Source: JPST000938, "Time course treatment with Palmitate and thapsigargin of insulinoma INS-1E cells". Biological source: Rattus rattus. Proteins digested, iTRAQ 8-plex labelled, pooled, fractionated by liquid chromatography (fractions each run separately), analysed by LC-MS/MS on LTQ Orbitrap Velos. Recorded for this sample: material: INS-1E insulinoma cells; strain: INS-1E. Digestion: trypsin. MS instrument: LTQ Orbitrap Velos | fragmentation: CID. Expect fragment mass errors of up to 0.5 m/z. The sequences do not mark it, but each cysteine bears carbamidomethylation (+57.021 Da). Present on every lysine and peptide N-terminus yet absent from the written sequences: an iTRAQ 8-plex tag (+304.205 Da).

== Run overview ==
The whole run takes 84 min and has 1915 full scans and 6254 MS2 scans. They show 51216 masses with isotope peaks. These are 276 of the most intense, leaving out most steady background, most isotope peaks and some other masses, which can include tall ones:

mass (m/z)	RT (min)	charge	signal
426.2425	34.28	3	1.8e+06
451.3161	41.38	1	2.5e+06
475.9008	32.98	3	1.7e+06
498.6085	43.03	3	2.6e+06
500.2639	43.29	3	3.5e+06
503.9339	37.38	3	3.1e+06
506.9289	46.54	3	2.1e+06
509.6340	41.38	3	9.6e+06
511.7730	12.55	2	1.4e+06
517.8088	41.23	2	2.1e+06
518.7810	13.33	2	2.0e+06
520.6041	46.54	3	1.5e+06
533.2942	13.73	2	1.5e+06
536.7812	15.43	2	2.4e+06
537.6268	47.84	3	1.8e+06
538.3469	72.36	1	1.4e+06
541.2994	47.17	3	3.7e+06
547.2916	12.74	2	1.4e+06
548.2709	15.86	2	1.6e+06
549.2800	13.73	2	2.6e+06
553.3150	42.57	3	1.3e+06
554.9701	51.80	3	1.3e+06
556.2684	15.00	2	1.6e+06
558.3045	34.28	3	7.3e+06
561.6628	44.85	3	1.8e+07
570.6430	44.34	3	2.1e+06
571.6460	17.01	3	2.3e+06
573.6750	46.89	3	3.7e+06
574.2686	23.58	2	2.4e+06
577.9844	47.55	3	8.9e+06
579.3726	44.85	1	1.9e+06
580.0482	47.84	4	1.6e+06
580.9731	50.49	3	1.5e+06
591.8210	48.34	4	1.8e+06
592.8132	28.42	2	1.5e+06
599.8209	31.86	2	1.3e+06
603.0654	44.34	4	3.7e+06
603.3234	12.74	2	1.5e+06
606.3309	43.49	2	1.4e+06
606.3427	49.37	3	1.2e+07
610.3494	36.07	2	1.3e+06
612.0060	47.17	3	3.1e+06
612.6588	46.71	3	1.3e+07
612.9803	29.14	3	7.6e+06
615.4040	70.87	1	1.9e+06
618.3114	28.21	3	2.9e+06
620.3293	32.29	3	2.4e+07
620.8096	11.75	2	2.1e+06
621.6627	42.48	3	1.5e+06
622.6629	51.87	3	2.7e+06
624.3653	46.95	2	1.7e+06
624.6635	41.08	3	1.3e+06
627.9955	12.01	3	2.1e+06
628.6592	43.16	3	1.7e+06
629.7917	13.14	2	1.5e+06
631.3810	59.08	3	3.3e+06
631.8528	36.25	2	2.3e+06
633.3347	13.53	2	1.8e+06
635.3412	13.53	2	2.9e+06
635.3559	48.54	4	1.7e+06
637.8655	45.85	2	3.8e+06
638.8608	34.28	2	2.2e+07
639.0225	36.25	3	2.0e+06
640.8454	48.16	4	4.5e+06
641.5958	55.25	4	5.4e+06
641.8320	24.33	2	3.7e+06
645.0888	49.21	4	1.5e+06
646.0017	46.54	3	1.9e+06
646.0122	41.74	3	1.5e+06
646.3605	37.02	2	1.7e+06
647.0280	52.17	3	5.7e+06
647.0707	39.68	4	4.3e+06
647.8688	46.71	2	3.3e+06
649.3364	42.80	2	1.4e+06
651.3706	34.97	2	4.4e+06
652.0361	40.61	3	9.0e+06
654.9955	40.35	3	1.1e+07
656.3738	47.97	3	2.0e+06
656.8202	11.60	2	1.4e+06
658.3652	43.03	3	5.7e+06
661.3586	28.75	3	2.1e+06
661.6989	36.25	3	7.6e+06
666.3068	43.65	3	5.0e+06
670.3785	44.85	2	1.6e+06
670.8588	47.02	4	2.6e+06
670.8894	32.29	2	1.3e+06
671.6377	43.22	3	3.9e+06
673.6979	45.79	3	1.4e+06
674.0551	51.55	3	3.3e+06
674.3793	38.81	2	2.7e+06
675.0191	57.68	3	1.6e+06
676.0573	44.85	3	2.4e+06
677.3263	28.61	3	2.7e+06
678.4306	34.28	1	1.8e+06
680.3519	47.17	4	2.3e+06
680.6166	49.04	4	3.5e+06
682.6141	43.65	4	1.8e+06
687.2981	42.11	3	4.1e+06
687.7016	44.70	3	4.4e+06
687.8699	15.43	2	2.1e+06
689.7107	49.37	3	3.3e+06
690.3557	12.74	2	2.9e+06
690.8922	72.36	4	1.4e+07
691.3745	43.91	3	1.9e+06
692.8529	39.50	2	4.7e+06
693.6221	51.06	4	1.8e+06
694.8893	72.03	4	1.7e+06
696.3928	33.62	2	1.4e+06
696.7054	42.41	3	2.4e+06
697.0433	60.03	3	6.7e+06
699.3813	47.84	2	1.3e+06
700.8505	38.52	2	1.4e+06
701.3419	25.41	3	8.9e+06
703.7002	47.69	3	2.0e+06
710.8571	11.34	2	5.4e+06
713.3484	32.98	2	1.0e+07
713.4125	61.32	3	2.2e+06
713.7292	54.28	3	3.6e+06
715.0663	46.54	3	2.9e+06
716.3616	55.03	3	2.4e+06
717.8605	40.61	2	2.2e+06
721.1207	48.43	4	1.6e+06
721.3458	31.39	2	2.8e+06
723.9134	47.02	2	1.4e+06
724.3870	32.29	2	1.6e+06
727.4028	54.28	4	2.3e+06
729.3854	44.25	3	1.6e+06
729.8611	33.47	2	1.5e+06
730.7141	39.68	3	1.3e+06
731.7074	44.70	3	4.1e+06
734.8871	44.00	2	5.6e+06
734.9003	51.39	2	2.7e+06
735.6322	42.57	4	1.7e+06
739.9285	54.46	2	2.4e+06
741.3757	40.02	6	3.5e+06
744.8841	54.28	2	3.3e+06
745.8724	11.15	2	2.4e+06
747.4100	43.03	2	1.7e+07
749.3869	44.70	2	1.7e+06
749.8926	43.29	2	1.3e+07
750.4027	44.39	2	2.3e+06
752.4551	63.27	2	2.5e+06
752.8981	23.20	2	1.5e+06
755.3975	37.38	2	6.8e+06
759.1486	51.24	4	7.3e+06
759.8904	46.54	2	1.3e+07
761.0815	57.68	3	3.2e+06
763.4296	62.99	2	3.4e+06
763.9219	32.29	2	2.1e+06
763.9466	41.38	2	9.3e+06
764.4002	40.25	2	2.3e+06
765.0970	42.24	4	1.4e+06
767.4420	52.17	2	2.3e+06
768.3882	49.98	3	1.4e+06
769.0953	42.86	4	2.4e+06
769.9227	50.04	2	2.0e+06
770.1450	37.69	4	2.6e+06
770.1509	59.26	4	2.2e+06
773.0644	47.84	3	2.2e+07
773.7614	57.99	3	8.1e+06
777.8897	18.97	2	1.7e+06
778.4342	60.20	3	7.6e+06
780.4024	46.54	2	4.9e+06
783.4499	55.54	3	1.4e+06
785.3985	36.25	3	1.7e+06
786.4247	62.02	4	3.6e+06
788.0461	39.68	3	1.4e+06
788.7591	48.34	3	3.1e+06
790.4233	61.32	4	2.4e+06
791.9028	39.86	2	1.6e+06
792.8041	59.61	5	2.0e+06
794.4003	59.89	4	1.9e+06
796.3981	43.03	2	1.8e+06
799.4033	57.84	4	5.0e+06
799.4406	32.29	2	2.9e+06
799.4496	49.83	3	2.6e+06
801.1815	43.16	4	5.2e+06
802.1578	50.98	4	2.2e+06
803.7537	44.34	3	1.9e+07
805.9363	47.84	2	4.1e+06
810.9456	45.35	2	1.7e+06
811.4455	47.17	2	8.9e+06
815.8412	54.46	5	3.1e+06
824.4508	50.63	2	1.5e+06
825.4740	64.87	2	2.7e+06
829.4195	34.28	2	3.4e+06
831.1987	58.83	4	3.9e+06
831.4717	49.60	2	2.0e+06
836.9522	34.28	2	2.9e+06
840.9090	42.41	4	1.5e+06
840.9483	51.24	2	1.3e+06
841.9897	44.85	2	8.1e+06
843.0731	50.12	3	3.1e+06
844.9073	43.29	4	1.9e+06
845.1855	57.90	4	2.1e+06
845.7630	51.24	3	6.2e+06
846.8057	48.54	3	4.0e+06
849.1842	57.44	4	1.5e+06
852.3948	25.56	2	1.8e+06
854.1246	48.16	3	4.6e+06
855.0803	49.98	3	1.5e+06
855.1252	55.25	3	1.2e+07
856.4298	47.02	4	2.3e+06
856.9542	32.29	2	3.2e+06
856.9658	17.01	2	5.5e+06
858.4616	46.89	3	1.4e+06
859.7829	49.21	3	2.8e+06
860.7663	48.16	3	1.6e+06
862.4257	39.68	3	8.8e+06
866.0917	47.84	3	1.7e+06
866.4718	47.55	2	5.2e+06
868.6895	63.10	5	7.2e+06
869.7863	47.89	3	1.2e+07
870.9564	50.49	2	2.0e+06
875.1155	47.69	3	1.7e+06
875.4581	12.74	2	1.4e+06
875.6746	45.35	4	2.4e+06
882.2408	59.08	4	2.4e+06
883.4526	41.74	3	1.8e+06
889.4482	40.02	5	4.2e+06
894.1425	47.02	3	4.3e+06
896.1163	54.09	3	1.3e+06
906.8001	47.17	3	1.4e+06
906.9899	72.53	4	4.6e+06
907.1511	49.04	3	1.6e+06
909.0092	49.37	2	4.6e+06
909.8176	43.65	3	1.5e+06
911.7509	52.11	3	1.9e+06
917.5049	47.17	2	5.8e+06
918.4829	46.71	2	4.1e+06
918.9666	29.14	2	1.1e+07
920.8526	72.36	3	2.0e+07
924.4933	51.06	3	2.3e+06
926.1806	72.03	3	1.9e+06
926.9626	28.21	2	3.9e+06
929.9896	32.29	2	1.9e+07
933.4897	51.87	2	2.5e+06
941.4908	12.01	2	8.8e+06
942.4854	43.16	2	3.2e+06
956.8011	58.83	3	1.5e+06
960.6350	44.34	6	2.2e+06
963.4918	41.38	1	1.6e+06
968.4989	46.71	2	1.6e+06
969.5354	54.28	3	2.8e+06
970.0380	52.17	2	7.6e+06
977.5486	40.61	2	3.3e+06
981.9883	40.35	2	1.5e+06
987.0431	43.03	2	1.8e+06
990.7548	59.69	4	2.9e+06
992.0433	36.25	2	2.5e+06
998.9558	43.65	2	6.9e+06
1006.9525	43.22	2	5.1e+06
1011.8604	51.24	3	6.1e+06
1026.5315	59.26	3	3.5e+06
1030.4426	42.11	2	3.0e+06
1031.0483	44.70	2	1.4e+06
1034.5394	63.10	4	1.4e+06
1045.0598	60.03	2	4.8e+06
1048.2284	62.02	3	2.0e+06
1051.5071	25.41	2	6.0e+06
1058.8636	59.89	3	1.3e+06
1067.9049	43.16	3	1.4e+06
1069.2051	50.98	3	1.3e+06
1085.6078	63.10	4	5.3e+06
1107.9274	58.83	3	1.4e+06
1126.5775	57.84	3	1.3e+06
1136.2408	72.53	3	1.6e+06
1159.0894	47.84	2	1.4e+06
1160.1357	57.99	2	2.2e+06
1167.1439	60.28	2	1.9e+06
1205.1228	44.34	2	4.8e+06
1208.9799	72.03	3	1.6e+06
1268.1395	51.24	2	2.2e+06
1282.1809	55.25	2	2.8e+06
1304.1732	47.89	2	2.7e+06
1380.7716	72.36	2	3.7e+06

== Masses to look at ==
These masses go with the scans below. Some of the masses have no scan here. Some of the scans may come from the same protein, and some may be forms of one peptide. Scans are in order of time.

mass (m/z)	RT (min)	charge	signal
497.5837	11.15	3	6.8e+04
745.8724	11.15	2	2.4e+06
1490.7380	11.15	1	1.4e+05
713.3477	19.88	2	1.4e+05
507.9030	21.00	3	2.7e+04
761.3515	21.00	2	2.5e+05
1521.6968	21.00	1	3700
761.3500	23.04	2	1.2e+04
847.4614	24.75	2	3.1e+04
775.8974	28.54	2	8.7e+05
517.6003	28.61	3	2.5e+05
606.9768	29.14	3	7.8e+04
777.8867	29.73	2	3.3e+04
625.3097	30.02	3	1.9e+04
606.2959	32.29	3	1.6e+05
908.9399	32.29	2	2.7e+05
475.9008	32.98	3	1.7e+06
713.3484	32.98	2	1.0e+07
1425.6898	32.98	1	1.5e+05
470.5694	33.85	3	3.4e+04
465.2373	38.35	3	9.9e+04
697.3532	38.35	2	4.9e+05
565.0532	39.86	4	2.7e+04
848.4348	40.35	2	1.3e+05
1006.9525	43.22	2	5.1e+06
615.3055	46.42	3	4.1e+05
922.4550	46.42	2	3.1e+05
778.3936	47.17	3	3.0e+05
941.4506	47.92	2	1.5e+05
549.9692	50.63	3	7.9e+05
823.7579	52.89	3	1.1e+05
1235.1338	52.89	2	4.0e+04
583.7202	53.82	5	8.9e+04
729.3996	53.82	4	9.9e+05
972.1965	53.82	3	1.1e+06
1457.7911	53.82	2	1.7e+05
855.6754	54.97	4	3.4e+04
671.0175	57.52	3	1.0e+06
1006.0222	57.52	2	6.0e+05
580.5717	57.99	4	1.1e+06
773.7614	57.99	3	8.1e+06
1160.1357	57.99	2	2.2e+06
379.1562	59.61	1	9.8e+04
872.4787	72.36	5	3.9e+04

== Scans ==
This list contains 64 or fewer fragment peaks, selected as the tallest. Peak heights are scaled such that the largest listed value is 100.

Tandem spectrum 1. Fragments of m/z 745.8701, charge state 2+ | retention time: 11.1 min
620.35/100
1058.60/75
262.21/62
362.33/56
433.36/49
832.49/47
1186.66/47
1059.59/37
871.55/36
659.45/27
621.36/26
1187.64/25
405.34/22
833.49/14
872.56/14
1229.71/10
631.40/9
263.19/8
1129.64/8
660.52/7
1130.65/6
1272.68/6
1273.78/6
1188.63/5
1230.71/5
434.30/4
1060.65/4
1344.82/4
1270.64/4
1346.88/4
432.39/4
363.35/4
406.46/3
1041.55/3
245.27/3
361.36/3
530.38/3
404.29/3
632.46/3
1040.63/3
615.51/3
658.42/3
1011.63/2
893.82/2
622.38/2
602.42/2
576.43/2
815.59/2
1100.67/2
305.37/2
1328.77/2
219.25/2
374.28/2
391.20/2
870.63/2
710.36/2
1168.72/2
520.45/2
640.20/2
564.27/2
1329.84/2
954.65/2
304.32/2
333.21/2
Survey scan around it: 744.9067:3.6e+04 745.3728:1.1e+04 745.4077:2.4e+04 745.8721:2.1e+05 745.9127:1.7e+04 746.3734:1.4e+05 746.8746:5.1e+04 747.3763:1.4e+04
Call: GAPEPDTQESR
Chance of being right: 99%
Runners-up: nothing close
Protein: NAD-dependent protein deacylase sirtuin-5, mitochondrial (Sirt5, Q68FX9, Rattus norvegicus)
Peak annotations: {"620.35": "y5", "1058.60": "y9", "262.21": "y2", "362.33": "b1", "433.36": "b2", "832.49": "y7", "1059.59": "y9 isotope", "871.55": "b6", "659.45": "b4", "621.36": "y5 isotope", "405.34": "a2", "833.49": "y7 isotope", "872.56": "b6 isotope", "1229.71": "b9", "631.40": "a4", "1129.64": "y10", "660.52": "b4 isotope", "1130.65": "y10 isotope", "1230.71": "b9 isotope", "434.30": "b2 isotope", "363.35": "b1 isotope", "1041.55": "y9-17", "245.27": "y2-17", "530.38": "b3", "1040.63": "y9-18", "602.42": "y5-18", "1100.67": "b8", "374.28": "y3-17", "391.20": "y3", "954.65": "b7-18"}

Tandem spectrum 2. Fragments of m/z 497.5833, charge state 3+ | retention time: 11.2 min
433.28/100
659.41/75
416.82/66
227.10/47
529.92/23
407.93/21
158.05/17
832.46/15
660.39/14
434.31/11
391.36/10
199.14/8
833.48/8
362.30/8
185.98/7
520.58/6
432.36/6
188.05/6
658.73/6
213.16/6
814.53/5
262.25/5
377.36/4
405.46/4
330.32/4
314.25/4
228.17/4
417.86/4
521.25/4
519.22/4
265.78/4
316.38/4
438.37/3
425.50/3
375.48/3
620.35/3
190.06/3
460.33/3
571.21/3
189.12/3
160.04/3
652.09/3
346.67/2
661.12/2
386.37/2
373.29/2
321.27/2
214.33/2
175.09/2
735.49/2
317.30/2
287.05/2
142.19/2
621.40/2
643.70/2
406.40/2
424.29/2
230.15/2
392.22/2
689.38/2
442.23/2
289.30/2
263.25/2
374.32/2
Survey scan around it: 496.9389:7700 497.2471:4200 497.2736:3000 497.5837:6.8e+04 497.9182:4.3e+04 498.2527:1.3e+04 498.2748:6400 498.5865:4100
The same neutral mass as scan 1, at another charge and at about the same time. Recurring here: that scan's b1, b2, b4, y2, y3, y5 and y7.
Call: GAPEPDTQESR
Chance of being right: 99%
Runners-up: nothing close
Protein: NAD-dependent protein deacylase sirtuin-5, mitochondrial (Sirt5, Q68FX9, Rattus norvegicus)
Peak annotations: {"433.28": "b2", "659.41": "b4", "416.82": "y7(2+)", "529.92": "y9(2+)", "407.93": "y7-18(2+)", "832.46": "y7", "660.39": "b4 isotope", "434.31": "b2 isotope", "391.36": "y3", "833.48": "y7 isotope", "362.30": "b1", "262.25": "y2", "519.22": "y4", "620.35": "y5", "175.09": "y1", "735.49": "y6", "392.22": "y3 isotope"}

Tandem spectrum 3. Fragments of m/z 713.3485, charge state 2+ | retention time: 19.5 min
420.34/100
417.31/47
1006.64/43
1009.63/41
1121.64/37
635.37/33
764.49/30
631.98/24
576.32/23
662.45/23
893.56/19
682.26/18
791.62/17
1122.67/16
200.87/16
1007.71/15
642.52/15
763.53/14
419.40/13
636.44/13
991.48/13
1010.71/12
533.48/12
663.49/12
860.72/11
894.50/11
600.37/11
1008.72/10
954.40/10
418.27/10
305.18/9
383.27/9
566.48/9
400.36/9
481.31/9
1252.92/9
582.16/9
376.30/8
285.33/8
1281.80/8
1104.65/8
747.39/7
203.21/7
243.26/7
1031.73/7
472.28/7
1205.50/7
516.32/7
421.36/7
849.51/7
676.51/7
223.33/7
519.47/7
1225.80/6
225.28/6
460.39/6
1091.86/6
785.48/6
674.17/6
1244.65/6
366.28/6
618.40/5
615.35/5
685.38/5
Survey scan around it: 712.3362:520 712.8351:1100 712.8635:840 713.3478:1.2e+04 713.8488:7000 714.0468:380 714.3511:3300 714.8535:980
Call: DLEEW(+31.99)NQR
Chance of being right: 90%
Runners-up: nothing close
Protein: Clathrin light chain B (Cltb, P08082, Rattus norvegicus)
Peak annotations: {"420.34": "b1", "417.31": "y3", "1006.64": "y7", "1009.63": "b5", "635.37": "y4", "764.49": "y5", "662.45": "b3", "893.56": "y6", "791.62": "b4", "1007.71": "y7 isotope", "763.53": "a4", "636.44": "y4 isotope", "1010.71": "b5 isotope", "533.48": "b2", "663.49": "b3 isotope", "894.50": "y6 isotope", "418.27": "y3 isotope", "400.36": "y3-17", "285.33": "y2-18", "747.39": "y5-17", "421.36": "b1 isotope", "618.40": "y4-17"}

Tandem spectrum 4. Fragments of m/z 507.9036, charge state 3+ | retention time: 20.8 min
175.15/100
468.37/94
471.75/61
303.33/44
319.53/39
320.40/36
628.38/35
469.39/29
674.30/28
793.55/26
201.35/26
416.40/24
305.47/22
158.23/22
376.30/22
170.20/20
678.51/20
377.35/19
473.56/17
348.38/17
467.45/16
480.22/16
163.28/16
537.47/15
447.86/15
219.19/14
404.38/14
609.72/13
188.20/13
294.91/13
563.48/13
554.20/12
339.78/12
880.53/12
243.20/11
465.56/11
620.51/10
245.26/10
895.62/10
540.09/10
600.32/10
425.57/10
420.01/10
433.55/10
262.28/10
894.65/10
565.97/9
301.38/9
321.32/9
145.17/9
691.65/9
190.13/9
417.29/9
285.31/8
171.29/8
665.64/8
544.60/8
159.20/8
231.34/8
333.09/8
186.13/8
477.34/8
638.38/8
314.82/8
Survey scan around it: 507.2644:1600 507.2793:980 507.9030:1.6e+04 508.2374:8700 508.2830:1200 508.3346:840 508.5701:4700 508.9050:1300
Call: YCTDDM(+15.99)LQR
Chance of being right: 99%
Runners-up: nothing close
Protein: Putative pre-mRNA-splicing factor ATP-dependent RNA helicase DHX32 (Dhx32, A6HX39, Rattus norvegicus)
Peak annotations: {"175.15": "y1", "468.37": "b1", "303.33": "y2", "628.38": "b2", "469.39": "b1 isotope", "793.55": "y6", "416.40": "y3", "158.23": "y1-17", "678.51": "y5", "447.86": "y7(2+)", "563.48": "y4", "339.78": "y5(2+)", "417.29": "y3 isotope", "285.31": "y2-18", "314.82": "b2(2+)"}

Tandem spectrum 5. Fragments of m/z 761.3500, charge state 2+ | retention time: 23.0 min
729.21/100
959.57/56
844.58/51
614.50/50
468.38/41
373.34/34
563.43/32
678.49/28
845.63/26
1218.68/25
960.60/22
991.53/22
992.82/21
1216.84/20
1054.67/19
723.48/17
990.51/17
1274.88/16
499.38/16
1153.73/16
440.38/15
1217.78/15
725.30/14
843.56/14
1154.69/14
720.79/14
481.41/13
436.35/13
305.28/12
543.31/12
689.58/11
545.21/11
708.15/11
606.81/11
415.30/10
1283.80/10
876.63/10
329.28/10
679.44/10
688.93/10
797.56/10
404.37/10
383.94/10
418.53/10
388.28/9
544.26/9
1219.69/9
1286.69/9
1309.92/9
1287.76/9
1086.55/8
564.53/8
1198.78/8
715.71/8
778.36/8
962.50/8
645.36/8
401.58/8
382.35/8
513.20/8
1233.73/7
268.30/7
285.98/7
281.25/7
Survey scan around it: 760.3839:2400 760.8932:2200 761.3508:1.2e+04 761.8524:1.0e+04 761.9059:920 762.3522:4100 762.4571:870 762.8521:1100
Same neutral mass as scan 4, in a different charge state, but 2 min later. Recurring here: scan 4's b1, y4 and y5.
Call: YCTDDM(+15.99)LQR
Chance of being right: 95%
Runners-up: nothing close
Protein: Putative pre-mRNA-splicing factor ATP-dependent RNA helicase DHX32 (Dhx32, A6HX39, Rattus norvegicus)
Peak annotations: {"959.57": "b5", "844.58": "b4", "468.38": "b1", "563.43": "y4", "678.49": "y5", "845.63": "b4 isotope", "960.60": "b5 isotope", "1054.67": "y8", "440.38": "a1", "679.44": "y5 isotope", "564.53": "y4 isotope"}

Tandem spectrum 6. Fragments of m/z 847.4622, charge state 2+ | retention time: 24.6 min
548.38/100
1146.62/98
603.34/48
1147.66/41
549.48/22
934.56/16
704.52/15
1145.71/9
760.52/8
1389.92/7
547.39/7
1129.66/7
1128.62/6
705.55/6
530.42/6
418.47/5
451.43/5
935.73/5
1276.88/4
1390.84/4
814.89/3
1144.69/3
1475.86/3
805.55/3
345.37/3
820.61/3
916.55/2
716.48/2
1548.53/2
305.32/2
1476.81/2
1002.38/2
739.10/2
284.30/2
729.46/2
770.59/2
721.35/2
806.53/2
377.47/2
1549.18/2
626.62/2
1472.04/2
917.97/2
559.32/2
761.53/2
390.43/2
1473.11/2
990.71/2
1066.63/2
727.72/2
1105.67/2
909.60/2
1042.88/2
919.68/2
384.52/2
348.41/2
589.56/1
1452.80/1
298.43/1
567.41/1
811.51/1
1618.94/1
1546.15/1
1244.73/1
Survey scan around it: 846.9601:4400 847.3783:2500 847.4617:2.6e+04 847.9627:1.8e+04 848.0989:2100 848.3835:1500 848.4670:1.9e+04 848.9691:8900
Call: IGNDTEPDPK
Chance of being right: 99%
Runners-up: nothing close
Protein: ATP-dependent RNA helicase (Ddx18, Q5XHY0, Rattus norvegicus)
Peak annotations: {"548.38": "y2", "1146.62": "b8", "1147.66": "b8 isotope", "549.48": "y2 isotope", "934.56": "b6", "704.52": "b4", "760.52": "y4", "1129.66": "b8-17", "1128.62": "b8-18", "705.55": "b4 isotope", "530.42": "y2-18", "418.47": "b1", "451.43": "y1", "935.73": "b6 isotope", "1276.88": "y9", "805.55": "b5", "916.55": "b6-18", "806.53": "b5 isotope", "761.53": "y4 isotope", "390.43": "a1"}

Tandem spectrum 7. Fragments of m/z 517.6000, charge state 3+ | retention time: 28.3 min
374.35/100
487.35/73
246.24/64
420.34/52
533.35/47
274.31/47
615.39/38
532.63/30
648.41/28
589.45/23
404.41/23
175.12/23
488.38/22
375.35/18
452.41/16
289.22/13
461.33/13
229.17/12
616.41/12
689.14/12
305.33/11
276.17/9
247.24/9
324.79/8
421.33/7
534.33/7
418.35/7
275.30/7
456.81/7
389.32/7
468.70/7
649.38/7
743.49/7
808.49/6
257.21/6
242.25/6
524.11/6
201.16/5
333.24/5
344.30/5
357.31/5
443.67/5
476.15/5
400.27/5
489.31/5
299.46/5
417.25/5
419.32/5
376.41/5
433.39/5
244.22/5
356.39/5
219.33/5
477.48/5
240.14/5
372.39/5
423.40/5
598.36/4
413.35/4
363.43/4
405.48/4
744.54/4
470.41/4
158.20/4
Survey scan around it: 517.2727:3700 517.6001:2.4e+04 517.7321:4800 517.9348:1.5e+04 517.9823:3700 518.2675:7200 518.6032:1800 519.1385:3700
Call: DLDCQQLQAR
Chance of being right: 99%
Runners-up: nothing close
Protein: Early endosome antigen 1 (Eea1, A0A8I6AIN6, Rattus norvegicus)
Peak annotations: {"374.35": "y3", "487.35": "y4", "246.24": "y2", "420.34": "b1", "533.35": "b2", "615.39": "y5", "532.63": "b6(2+)", "648.41": "b3", "589.45": "b7(2+)", "175.12": "y1", "488.38": "y4 isotope", "375.35": "y3 isotope", "452.41": "y7(2+)", "229.17": "y2-17", "616.41": "y5 isotope", "689.14": "b9(2+)", "421.33": "b1 isotope", "534.33": "b2 isotope", "649.38": "b3 isotope", "743.49": "y6", "808.49": "b4", "372.39": "y6(2+)", "744.54": "y6 isotope"}

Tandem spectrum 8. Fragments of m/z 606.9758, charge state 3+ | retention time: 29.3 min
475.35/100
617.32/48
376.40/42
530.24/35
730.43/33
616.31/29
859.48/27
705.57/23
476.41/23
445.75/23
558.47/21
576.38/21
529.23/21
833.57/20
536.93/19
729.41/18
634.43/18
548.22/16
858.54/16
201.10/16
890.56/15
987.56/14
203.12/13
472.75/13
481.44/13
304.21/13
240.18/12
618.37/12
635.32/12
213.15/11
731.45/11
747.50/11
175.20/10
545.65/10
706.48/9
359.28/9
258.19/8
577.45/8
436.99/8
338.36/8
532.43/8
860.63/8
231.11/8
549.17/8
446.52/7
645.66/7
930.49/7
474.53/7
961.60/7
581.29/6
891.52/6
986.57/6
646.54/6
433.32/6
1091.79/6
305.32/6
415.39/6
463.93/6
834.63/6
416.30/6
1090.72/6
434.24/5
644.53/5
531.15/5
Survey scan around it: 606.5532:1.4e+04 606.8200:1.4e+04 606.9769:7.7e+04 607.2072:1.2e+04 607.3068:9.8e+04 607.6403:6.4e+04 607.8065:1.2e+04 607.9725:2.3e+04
Call: unidentified

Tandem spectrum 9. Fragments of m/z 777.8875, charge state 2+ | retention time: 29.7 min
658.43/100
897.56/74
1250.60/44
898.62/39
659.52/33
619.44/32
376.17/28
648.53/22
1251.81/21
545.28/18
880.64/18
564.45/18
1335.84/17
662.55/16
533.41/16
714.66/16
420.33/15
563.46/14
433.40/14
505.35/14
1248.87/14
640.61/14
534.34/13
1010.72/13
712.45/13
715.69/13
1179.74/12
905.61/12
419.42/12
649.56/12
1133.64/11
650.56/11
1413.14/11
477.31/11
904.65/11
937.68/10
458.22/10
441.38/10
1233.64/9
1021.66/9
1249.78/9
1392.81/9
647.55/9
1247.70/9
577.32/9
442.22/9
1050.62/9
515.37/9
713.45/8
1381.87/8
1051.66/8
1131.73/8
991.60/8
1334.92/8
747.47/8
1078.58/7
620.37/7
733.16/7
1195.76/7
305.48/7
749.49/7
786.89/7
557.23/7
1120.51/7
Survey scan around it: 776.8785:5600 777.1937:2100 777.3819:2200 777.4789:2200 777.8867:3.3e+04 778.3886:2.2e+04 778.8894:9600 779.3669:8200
Call: AENYDISPADR
Chance of being right: 99%
Runners-up: nothing close
Protein: Ubiquitin-like modifier-activating enzyme 1 (Uba1, Q5U300, Rattus norvegicus)
Peak annotations: {"658.43": "y6", "897.56": "b5", "898.62": "b5 isotope", "659.52": "y6 isotope", "619.44": "b3", "376.17": "b1", "545.28": "y5", "505.35": "b2", "1010.72": "b6", "477.31": "a2", "458.22": "y4", "1247.70": "b9-18", "1050.62": "y9", "620.37": "b3 isotope"}

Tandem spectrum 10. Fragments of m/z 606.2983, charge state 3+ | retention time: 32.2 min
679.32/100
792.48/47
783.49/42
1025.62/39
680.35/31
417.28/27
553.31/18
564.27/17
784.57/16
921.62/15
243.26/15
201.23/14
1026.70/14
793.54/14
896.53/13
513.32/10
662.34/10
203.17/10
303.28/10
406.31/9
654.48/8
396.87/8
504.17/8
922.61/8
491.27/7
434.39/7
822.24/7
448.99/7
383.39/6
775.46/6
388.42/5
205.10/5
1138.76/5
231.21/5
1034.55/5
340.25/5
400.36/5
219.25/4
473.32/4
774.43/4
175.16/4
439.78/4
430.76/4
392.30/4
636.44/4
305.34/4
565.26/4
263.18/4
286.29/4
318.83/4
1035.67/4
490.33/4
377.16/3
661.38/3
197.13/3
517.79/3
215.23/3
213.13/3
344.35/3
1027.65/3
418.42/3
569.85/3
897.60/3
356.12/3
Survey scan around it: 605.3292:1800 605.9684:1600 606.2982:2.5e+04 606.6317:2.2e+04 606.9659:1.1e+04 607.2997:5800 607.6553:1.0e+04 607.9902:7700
Call: TM(+15.99)TELEIDM(+15.99)NQR
Chance of being right: 90%
Runners-up: nothing close
Protein: Ubiquitin carboxyl-terminal hydrolase (Usp5, A6ILL7, Rattus norvegicus)
Peak annotations: {"679.32": "y5", "792.48": "y6", "783.49": "b4", "1025.62": "b6", "680.35": "y5 isotope", "417.28": "y3", "553.31": "b2", "564.27": "y4", "784.57": "b4 isotope", "921.62": "y7", "1026.70": "b6 isotope", "793.54": "y6 isotope", "896.53": "b5", "513.32": "b6(2+)", "662.34": "y5-17", "303.28": "y2", "406.31": "b1", "654.48": "b3", "396.87": "y6(2+)", "922.61": "y7 isotope", "775.46": "y6-17", "1138.76": "b7", "1034.55": "y8", "340.25": "y5(2+)", "774.43": "y6-18", "175.16": "y1", "636.44": "b3-18", "565.26": "y4 isotope", "1035.67": "y8 isotope", "661.38": "y5-18", "517.79": "y8(2+)", "418.42": "y3 isotope", "569.85": "b7(2+)", "897.60": "b5 isotope"}

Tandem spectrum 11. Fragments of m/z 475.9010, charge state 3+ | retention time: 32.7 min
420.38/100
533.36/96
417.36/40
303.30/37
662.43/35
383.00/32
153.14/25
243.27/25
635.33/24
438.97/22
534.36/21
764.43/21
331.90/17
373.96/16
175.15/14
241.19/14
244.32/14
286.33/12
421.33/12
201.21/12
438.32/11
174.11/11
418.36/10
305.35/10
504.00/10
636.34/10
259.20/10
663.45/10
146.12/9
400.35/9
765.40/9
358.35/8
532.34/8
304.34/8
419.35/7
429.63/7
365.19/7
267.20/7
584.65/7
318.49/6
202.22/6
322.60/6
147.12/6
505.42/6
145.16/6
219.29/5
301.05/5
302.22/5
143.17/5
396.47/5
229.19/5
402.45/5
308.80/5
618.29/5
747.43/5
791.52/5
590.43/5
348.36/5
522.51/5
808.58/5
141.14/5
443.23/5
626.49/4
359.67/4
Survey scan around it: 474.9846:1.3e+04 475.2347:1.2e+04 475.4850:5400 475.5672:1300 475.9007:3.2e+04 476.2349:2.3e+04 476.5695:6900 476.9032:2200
The same neutral mass as scan 3, at another charge, but 13 min later. Shared peaks include that scan's b1, b2, b3, b4, y3, y4 and y5.
Call: DLEEW(+31.99)NQR
Chance of being right: 90%
Runners-up: nothing close
Protein: Clathrin light chain B (Cltb, P08082, Rattus norvegicus)
Peak annotations: {"420.38": "b1", "533.36": "b2", "417.36": "y3", "303.30": "y2", "662.43": "b3", "383.00": "y5(2+)", "635.33": "y4", "534.36": "b2 isotope", "764.43": "y5", "331.90": "b3(2+)", "373.96": "y5-18(2+)", "175.15": "y1", "421.33": "b1 isotope", "438.32": "y6-18(2+)", "418.36": "y3 isotope", "504.00": "y7(2+)", "636.34": "y4 isotope", "663.45": "b3 isotope", "400.35": "y3-17", "765.40": "y5 isotope", "396.47": "b4(2+)", "791.52": "b4", "626.49": "b7(2+)"}

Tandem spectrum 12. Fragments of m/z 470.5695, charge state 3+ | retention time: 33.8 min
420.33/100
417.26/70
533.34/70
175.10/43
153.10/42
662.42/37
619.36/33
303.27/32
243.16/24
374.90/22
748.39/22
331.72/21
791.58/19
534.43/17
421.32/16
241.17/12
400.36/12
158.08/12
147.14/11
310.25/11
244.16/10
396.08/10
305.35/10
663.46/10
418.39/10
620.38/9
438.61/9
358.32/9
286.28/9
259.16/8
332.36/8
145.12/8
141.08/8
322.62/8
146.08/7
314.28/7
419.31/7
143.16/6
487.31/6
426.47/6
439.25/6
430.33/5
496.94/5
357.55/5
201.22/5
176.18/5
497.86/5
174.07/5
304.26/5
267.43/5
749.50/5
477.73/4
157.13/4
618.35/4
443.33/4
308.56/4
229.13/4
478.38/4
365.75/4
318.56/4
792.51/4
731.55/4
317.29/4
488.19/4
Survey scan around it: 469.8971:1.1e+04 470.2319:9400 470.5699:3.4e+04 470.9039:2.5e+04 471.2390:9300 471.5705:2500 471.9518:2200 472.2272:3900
Call: QWEETQER
Chance of being right: 95%
Runners-up: nothing close
Protein: A disintegrin and metalloproteinase with thrombospondin motifs 5 (Adamts5, Q6TY19, Rattus norvegicus)
Peak annotations: {"533.34": "y4", "175.10": "y1", "662.42": "y5", "619.36": "b2", "374.90": "b3(2+)", "748.39": "b3", "331.72": "y5(2+)", "534.43": "y4 isotope", "396.08": "y6(2+)", "663.46": "y5 isotope", "620.38": "b2 isotope", "286.28": "y2-18", "439.25": "b4(2+)", "749.50": "b3 isotope", "157.13": "y1-18", "618.35": "b7(2+)"}

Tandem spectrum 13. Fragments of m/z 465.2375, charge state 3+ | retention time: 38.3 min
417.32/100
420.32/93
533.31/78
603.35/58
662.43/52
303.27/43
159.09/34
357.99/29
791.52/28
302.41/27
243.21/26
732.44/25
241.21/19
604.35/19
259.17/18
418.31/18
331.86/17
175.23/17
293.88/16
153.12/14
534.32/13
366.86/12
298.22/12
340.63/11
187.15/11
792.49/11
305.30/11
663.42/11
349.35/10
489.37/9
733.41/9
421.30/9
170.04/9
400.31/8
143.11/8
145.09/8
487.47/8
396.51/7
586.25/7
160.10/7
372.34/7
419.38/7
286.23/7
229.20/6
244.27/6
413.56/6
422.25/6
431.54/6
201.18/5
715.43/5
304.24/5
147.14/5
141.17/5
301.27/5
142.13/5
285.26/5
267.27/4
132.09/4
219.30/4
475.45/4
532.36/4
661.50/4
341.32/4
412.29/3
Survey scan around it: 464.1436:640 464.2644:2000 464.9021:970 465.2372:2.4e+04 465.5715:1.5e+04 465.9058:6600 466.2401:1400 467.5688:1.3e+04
Relative to scan 11, the neutral mass is about 31.99 Da lighter. The peaks in common include that scan's b1, b2, b3, b4, y1, y2 and y3. Moved by the same mass, divided by the ion's charge: that scan's y4 to 603.35, y5 to 732.44, y5(2+) to 366.86.
Call: DLEEWNQR
Chance of being right: 99%
Runners-up: nothing close
Protein: Clathrin light chain B (Cltb, P08082, Rattus norvegicus)
Peak annotations: {"417.32": "y3", "420.32": "b1", "533.31": "b2", "603.35": "y4", "662.43": "b3", "303.27": "y2", "159.09": "imm W", "791.52": "b4", "302.41": "y4(2+)", "732.44": "y5", "604.35": "y4 isotope", "418.31": "y3 isotope", "175.23": "y1", "534.32": "b2 isotope", "366.86": "y5(2+)", "792.49": "b4 isotope", "663.42": "b3 isotope", "489.37": "b5(2+)", "733.41": "y5 isotope", "421.30": "b1 isotope", "400.31": "y3-17", "286.23": "y2-17", "715.43": "y5-17", "285.26": "y2-18"}

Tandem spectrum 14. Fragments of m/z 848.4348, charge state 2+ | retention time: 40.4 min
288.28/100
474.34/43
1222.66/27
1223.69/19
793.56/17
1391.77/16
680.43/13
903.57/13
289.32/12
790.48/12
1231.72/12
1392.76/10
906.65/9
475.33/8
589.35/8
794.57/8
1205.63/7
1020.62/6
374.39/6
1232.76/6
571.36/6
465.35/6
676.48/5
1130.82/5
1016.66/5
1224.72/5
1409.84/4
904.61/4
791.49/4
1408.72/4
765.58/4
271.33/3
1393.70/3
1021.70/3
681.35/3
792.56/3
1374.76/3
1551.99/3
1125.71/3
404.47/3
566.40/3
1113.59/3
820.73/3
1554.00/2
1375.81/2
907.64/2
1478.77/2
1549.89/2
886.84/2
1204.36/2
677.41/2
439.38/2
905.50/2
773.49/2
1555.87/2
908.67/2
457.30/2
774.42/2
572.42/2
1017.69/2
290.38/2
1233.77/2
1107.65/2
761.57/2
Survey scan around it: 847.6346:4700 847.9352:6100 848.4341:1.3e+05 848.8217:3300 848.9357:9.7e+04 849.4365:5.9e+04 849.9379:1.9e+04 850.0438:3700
Call: CTNILNSN(+0.98)GELR
Chance of being right: 99%
Runners-up: nothing close
Protein: Plasma membrane calcium-transporting ATPase 3 (Atp2b3, Q64568, Rattus norvegicus)
Peak annotations: {"288.28": "y2", "474.34": "y4", "1222.66": "b8", "1223.69": "b8 isotope", "793.56": "b4", "1391.77": "b10-17", "680.43": "b3", "903.57": "y8", "790.48": "y7", "1231.72": "y11", "1392.76": "b10-17 isotope", "906.65": "b5", "475.33": "y4 isotope", "589.35": "y5", "794.57": "b4 isotope", "1205.63": "b8-17", "1020.62": "b6", "1232.76": "y11 isotope", "571.36": "y5-18", "465.35": "b1", "676.48": "y6", "1130.82": "y10", "1016.66": "y9", "1409.84": "b10 isotope", "904.61": "y8 isotope", "791.49": "y7 isotope", "1408.72": "b10", "765.58": "a4", "271.33": "y2-17", "1021.70": "b6 isotope", "681.35": "b3 isotope", "566.40": "b2", "1113.59": "y10-17", "907.64": "b5 isotope", "677.41": "y6 isotope", "1017.69": "y9 isotope", "1107.65": "b7"}

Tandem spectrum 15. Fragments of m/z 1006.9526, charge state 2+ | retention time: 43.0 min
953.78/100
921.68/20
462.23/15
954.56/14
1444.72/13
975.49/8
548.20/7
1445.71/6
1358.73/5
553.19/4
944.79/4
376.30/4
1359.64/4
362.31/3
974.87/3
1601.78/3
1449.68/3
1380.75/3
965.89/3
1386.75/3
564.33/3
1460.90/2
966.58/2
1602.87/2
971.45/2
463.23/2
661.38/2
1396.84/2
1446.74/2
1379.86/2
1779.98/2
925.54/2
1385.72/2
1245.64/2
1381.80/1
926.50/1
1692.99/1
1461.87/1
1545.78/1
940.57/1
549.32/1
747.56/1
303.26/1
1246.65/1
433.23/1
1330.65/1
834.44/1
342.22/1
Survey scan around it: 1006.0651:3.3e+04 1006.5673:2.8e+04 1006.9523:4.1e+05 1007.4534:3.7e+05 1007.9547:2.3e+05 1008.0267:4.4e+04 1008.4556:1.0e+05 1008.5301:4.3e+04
Call: unknown

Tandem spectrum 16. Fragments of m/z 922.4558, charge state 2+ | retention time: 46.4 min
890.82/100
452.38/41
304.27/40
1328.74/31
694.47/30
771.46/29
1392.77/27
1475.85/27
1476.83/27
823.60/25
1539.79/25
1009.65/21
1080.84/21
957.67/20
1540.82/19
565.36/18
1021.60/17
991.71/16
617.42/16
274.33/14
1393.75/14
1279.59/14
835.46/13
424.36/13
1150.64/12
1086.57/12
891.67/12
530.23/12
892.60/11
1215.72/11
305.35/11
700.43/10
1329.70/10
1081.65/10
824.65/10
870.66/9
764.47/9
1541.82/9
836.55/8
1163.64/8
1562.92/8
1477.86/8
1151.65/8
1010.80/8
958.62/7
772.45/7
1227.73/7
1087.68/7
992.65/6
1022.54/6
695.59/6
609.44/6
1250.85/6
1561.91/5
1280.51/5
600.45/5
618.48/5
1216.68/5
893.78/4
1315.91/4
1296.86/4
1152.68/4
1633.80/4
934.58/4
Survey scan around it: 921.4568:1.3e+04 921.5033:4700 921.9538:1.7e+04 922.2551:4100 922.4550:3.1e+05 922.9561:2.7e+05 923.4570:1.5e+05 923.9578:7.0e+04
Call: FLEESVAM(+15.99)SPEER
Chance of being right: 99%
Runners-up: nothing close
Protein: Ubiquitin carboxyl-terminal hydrolase isozyme L3 (Uchl3, Q91Y78, Rattus norvegicus)
Peak annotations: {"452.38": "b1", "304.27": "y2", "694.47": "b3", "1392.77": "y12", "823.60": "b4", "1009.65": "b6", "565.36": "b2", "1021.60": "y9", "991.71": "b6-18", "617.42": "y5", "1279.59": "y11", "835.46": "y7", "424.36": "a1", "1150.64": "y10", "530.23": "y4", "824.65": "b4 isotope", "764.47": "y6", "836.55": "y7 isotope", "1151.65": "y10 isotope", "1010.80": "b6 isotope", "1227.73": "b8", "1022.54": "y9 isotope", "695.59": "b3 isotope", "1280.51": "y11 isotope", "600.45": "y5-17", "618.48": "y5 isotope", "1296.86": "b9-18", "934.58": "y8"}

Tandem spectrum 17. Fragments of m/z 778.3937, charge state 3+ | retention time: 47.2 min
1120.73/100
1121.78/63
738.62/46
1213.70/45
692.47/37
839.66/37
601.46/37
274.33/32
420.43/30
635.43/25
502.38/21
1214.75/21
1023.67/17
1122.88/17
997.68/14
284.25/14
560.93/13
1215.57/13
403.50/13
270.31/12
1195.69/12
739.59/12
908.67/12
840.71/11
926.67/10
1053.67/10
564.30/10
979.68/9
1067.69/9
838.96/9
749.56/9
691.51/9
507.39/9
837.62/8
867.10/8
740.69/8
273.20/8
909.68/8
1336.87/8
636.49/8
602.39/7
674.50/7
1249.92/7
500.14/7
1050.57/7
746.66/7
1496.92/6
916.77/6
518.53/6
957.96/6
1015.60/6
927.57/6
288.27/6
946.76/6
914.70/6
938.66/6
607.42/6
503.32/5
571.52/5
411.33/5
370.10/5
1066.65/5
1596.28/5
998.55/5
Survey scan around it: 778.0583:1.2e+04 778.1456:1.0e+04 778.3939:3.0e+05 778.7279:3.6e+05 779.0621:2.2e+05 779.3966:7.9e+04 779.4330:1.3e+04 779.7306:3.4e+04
Call: DSGAGFSASEPDAVHVVLDR
Chance of being right: 99%
Runners-up: nothing close
Protein: Glutamine amidotransferase-like class 1 domain-containing protein 1 (Gatd1, M0R4Z8, Rattus norvegicus)
Peak annotations: {"1120.73": "y10", "1121.78": "y10 isotope", "738.62": "y6", "1213.70": "b10", "692.47": "b5", "839.66": "b6", "601.46": "y5", "420.43": "b1", "635.43": "b4", "502.38": "y4", "1214.75": "b10 isotope", "1023.67": "y9", "997.68": "b8", "560.93": "y10(2+)", "403.50": "y3", "1195.69": "b10-18", "739.59": "y6 isotope", "908.67": "y8", "840.71": "b6 isotope", "926.67": "b7", "564.30": "b3", "979.68": "b8-18", "507.39": "b2", "837.62": "y7", "867.10": "b15(2+)", "273.20": "y2-17", "909.68": "y8 isotope", "1336.87": "y12", "636.49": "b4 isotope", "602.39": "y5 isotope", "674.50": "b5-18", "1249.92": "y11", "1496.92": "b13", "916.77": "b16(2+)", "927.57": "b7 isotope", "503.32": "y4 isotope", "1066.65": "b9-18", "998.55": "b8 isotope"}

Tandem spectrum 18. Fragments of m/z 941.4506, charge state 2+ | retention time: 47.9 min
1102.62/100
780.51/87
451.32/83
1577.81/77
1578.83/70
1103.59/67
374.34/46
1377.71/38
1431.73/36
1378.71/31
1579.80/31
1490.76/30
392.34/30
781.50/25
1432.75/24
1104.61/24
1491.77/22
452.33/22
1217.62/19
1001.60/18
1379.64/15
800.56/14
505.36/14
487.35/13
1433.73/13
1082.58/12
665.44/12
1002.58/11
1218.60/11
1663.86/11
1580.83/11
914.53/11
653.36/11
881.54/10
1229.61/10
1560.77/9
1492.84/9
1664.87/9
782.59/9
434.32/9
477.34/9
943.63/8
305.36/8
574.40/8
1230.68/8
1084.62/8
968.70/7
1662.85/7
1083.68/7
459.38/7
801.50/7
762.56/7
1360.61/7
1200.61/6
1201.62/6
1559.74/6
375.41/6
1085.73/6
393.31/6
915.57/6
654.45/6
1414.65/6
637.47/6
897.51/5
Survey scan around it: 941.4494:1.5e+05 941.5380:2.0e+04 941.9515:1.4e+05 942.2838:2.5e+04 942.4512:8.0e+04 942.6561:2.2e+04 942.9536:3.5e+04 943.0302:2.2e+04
Call: SICDTSNFSDYIR
Chance of being right: 99%
Runners-up: nothing close
Protein: Ubiquitin-like modifier-activating enzyme 1 (Uba1, Q5U300, Rattus norvegicus)
Peak annotations: {"1102.62": "y9", "780.51": "b4", "451.32": "y3", "1577.81": "b11-17", "1578.83": "b11-17 isotope", "1103.59": "y9 isotope", "1377.71": "y11", "1431.73": "b10", "1378.71": "y11 isotope", "1490.76": "y12", "392.34": "b1", "781.50": "b4 isotope", "1432.75": "b10 isotope", "1491.77": "y12 isotope", "452.33": "y3 isotope", "1217.62": "y10", "1001.60": "y8", "800.56": "y6", "505.36": "b2", "487.35": "b2-18", "1082.58": "b7", "665.44": "b3", "1002.58": "y8 isotope", "1218.60": "y10 isotope", "914.53": "y7", "653.36": "y5", "881.54": "b5", "1229.61": "b8", "434.32": "y3-17", "477.34": "a2", "1230.68": "b8 isotope", "1084.62": "y9-18", "968.70": "b6", "1083.68": "b7 isotope", "801.50": "y6 isotope", "762.56": "b4-18", "1360.61": "y11-17", "1200.61": "y10-17", "1085.73": "y9-18 isotope", "393.31": "b1 isotope", "915.57": "y7 isotope", "654.45": "y5 isotope", "1414.65": "b10-17", "637.47": "a3", "897.51": "y7-17"}

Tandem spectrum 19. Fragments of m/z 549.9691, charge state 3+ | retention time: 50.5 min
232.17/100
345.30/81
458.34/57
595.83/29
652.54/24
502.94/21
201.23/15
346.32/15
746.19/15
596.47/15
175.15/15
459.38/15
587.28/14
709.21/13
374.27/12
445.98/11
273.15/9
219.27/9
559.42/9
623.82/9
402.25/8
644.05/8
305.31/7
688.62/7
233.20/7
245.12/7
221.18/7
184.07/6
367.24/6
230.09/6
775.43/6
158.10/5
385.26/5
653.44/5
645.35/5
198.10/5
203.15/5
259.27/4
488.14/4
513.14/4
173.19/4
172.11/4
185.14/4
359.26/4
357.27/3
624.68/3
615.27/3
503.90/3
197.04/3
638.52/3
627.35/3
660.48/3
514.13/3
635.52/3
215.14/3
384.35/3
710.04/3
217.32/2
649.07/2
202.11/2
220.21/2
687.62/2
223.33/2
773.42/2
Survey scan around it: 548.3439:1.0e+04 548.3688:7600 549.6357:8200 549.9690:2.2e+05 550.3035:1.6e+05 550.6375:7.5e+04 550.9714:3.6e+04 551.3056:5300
Call: SYSFLNSSLLGR
Chance of being right: 50%
Runners-up: something else 50%
Protein: Deoxyribonuclease-1-like 1 (Dnase1l1, Q2QDE7, Rattus norvegicus), if the peptide is right
Peak annotations: {"232.17": "y2", "345.30": "y3", "458.34": "y4", "595.83": "b8(2+)", "652.54": "b9(2+)", "175.15": "y1", "459.38": "y4 isotope", "587.28": "b8-18(2+) or b8-17(2+)", "709.21": "b10(2+)", "273.15": "y5(2+)", "158.10": "y1-17", "215.14": "y2-17"}

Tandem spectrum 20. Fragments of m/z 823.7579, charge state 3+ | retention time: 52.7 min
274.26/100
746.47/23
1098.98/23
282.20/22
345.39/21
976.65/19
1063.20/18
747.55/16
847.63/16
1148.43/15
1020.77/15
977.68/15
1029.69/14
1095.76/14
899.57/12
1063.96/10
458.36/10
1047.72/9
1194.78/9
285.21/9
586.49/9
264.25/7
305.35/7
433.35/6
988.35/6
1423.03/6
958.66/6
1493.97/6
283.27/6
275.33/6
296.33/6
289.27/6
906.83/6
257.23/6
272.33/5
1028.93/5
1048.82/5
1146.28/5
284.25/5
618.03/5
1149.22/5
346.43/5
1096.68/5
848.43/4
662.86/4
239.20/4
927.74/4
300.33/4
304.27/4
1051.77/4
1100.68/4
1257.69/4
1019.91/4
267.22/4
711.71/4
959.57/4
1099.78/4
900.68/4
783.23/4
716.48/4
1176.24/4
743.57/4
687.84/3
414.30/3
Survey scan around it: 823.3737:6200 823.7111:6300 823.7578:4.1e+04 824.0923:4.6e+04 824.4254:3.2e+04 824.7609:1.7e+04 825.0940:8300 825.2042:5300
Call: QYSTDPVVEVAETCQLAVR
Chance of being right: 99%
Runners-up: nothing close
Protein: Deoxyhypusine hydroxylase (Dohh, Q5PPJ4, Rattus norvegicus)
Peak annotations: {"274.26": "y2", "746.47": "y6", "1098.98": "b17(2+)", "345.39": "y3", "976.65": "y8", "1063.20": "b16(2+)", "847.63": "y7", "1148.43": "b18(2+)", "977.68": "y8 isotope", "1029.69": "y9-18", "1095.76": "b7", "899.57": "b5", "458.36": "y4", "1047.72": "y9", "1194.78": "b8", "586.49": "y5", "433.35": "b1", "1423.03": "b10", "958.66": "y8-18", "1493.97": "b11", "257.23": "y2-17", "1048.82": "y9 isotope", "1096.68": "b7 isotope", "848.43": "y7 isotope", "900.68": "b5 isotope"}

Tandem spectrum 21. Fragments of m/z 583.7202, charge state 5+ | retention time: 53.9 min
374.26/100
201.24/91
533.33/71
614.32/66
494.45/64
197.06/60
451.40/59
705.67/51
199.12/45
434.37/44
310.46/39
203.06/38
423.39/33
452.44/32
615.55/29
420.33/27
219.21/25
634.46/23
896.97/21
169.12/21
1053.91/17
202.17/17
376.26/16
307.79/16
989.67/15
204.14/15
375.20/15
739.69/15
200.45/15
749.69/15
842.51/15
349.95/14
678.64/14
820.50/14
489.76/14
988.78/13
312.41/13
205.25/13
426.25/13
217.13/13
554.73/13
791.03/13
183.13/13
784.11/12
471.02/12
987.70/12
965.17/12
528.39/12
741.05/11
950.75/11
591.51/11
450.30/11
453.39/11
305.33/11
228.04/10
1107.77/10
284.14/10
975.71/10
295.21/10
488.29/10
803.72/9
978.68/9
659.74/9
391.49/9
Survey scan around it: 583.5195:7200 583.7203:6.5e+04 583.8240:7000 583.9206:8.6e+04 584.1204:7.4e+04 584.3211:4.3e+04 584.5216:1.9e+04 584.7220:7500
Call: EVTDTQM(+15.99)PLVAPVILPEM(+15.99)YK
Chance of being right: 99%
Runners-up: nothing close
Protein: Importin 9 (Ipo9, D4A857, Rattus norvegicus)
Peak annotations: {"533.33": "b2", "614.32": "y2", "494.45": "y5(2+)", "451.40": "y1", "705.67": "y9(2+)", "434.37": "b1", "634.46": "b3", "307.79": "y2(2+)", "842.51": "b13-18(2+)", "987.70": "y5", "741.05": "y10(2+)", "978.68": "b6"}

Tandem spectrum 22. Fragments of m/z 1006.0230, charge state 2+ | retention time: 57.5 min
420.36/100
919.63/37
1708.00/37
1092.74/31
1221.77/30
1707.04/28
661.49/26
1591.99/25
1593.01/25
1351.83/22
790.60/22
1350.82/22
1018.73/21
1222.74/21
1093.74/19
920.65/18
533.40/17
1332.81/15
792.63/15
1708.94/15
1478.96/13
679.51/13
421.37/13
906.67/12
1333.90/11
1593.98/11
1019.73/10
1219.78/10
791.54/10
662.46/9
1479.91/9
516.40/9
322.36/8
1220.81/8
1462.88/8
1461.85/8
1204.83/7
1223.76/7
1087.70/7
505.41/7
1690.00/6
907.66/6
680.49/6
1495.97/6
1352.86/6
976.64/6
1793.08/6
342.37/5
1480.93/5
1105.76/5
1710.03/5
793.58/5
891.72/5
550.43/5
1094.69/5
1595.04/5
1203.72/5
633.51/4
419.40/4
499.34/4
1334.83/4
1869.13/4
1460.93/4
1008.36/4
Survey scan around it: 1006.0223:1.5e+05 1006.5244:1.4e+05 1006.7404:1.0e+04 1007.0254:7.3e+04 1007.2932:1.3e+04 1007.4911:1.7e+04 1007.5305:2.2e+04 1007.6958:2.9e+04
Call: DLQEEVSNLYNNIR
Chance of being right: 99%
Runners-up: nothing close
Protein: E3 UFM1-protein ligase 1 (Ufl1, B2GV24, Rattus norvegicus)
Peak annotations: {"420.36": "b1", "919.63": "b5", "1708.00": "b12-17 isotope", "1092.74": "y9", "1221.77": "y10", "1707.04": "b12-17", "661.49": "b3", "1591.99": "y13", "1593.01": "y13 isotope", "1351.83": "y11 isotope", "790.60": "b4", "1350.82": "y11", "1018.73": "b6", "1222.74": "y10 isotope", "1093.74": "y9 isotope", "920.65": "b5 isotope", "533.40": "b2", "1332.81": "b9", "792.63": "y6", "1478.96": "y12", "679.51": "y5", "421.37": "b1 isotope", "906.67": "y7", "1333.90": "b9 isotope", "1019.73": "b6 isotope", "1219.78": "b8", "791.54": "b4 isotope", "1479.91": "y12 isotope", "516.40": "y4", "1220.81": "b8 isotope", "1462.88": "y12-17 isotope", "1461.85": "y12-17", "1204.83": "y10-17", "1087.70": "b7-18", "505.41": "a2", "907.66": "y7 isotope", "680.49": "y5 isotope", "1495.97": "b10", "976.64": "y8-17", "1105.76": "b7", "793.58": "y6 isotope", "891.72": "a5", "1203.72": "y10-18", "633.51": "a3", "499.34": "y4-17", "1460.93": "y12-18"}

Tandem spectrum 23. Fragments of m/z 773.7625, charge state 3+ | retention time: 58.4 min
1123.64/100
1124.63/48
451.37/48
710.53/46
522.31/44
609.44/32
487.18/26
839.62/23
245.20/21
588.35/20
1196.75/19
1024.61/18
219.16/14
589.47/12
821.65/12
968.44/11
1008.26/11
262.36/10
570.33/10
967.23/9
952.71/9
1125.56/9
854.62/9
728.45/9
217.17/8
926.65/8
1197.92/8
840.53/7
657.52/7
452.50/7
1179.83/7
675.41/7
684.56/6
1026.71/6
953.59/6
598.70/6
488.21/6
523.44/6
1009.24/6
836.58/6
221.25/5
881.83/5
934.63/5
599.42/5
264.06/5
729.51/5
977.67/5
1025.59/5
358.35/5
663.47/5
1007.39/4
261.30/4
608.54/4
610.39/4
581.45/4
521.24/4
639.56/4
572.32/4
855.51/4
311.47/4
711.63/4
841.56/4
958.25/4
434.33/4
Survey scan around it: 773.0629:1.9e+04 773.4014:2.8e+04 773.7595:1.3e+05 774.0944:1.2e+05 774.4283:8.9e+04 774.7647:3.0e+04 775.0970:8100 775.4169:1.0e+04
Call: EFADSLGVPFLETSAK
Chance of being right: 99%
Runners-up: nothing close
Protein: Ras-related protein Rab-1B (Rab1b, P10536, Rattus norvegicus)
Peak annotations: {"1123.64": "b8", "1124.63": "b8 isotope", "451.37": "y1", "710.53": "y4", "522.31": "y2", "609.44": "y3", "839.62": "y5", "1196.75": "y8", "1024.61": "b7", "952.71": "y6", "854.62": "b5", "1197.92": "y8 isotope", "840.53": "y5 isotope", "452.50": "y1 isotope", "675.41": "b10-18(2+)", "684.56": "b10(2+)", "953.59": "y6 isotope", "523.44": "y2 isotope", "1025.59": "b7 isotope", "610.39": "y3 isotope", "581.45": "b2", "855.51": "b5 isotope", "711.63": "y4 isotope"}

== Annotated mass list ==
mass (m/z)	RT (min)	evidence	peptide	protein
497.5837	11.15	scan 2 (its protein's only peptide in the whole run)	GAPEPDTQESR	Sirt5 (rests on one peptide)
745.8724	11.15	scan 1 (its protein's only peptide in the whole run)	GAPEPDTQESR	Sirt5 (rests on one peptide)
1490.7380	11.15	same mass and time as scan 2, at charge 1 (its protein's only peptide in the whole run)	GAPEPDTQESR	Sirt5 (rests on one peptide)
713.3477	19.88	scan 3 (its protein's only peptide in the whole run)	DLEEW(+31.99)NQR	Cltb (rests on one peptide)
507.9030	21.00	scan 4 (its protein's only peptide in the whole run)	YCTDDM(+15.99)LQR	Dhx32 (rests on one peptide)
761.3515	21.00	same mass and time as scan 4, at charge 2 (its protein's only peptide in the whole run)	YCTDDM(+15.99)LQR	Dhx32 (rests on one peptide)
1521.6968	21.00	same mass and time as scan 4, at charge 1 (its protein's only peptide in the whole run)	YCTDDM(+15.99)LQR	Dhx32 (rests on one peptide)
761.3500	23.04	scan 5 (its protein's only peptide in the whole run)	YCTDDM(+15.99)LQR	Dhx32 (rests on one peptide)
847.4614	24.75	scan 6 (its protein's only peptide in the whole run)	IGNDTEPDPK	Ddx18 (rests on one peptide)
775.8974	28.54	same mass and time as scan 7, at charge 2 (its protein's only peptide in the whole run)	DLDCQQLQAR	Eea1 (rests on one peptide)
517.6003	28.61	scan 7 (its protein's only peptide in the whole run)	DLDCQQLQAR	Eea1 (rests on one peptide)
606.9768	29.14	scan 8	no label	-
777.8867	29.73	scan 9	AENYDISPADR	Uba1
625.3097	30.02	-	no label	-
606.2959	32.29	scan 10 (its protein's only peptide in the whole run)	TM(+15.99)TELEIDM(+15.99)NQR	Usp5 (rests on one peptide)
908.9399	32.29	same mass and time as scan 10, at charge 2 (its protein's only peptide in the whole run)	TM(+15.99)TELEIDM(+15.99)NQR	Usp5 (rests on one peptide)
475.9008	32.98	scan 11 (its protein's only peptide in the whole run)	DLEEW(+31.99)NQR	Cltb (rests on one peptide)
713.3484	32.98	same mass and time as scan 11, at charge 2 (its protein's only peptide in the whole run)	DLEEW(+31.99)NQR	Cltb (rests on one peptide)
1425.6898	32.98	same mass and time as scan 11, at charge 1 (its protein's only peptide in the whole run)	DLEEW(+31.99)NQR	Cltb (rests on one peptide)
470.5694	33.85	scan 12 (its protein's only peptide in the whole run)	QWEETQER	Adamts5 (rests on one peptide)
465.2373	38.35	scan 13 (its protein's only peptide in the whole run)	DLEEWNQR	Cltb (rests on one peptide)
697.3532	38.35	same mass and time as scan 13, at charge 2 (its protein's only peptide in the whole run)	DLEEWNQR	Cltb (rests on one peptide)
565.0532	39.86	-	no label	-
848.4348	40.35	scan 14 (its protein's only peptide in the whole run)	CTNILNSN(+0.98)GELR	Atp2b3 (rests on one peptide)
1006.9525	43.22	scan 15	no label	-
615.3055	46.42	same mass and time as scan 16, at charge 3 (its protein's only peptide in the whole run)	FLEESVAM(+15.99)SPEER	Uchl3 (rests on one peptide)
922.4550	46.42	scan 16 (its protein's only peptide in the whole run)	FLEESVAM(+15.99)SPEER	Uchl3 (rests on one peptide)
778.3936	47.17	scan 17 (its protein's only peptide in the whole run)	DSGAGFSASEPDAVHVVLDR	Gatd1 (rests on one peptide)
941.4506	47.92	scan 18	SICDTSNFSDYIR	Uba1
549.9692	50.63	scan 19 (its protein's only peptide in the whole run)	SYSFLNSSLLGR (only a guess)	Dnase1l1, if the peptide is right (rests on one peptide)
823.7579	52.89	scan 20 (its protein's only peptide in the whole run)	QYSTDPVVEVAETCQLAVR	Dohh (rests on one peptide)
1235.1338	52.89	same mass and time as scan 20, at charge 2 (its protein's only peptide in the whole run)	QYSTDPVVEVAETCQLAVR	Dohh (rests on one peptide)
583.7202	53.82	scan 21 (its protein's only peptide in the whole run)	EVTDTQM(+15.99)PLVAPVILPEM(+15.99)YK	Ipo9 (rests on one peptide)
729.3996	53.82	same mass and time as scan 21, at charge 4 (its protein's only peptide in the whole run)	EVTDTQM(+15.99)PLVAPVILPEM(+15.99)YK	Ipo9 (rests on one peptide)
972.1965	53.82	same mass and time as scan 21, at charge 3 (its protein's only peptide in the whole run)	EVTDTQM(+15.99)PLVAPVILPEM(+15.99)YK	Ipo9 (rests on one peptide)
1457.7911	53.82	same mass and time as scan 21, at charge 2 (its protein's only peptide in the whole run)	EVTDTQM(+15.99)PLVAPVILPEM(+15.99)YK	Ipo9 (rests on one peptide)
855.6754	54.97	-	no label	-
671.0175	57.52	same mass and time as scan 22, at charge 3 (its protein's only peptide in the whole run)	DLQEEVSNLYNNIR	Ufl1 (rests on one peptide)
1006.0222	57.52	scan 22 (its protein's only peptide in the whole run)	DLQEEVSNLYNNIR	Ufl1 (rests on one peptide)
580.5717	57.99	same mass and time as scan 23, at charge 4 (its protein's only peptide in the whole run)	EFADSLGVPFLETSAK	Rab1b (rests on one peptide)
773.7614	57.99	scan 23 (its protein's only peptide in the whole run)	EFADSLGVPFLETSAK	Rab1b (rests on one peptide)
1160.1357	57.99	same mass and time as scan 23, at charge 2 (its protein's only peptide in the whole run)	EFADSLGVPFLETSAK	Rab1b (rests on one peptide)
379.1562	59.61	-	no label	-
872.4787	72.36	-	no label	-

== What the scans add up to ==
- Scans 9 and 18: 2 peptides of Ubiquitin-like modifier-activating enzyme 1 (Uba1, Q5U300, Rattus norvegicus). These scans cover residues 276-288 and 870-880 of its 1058 residues.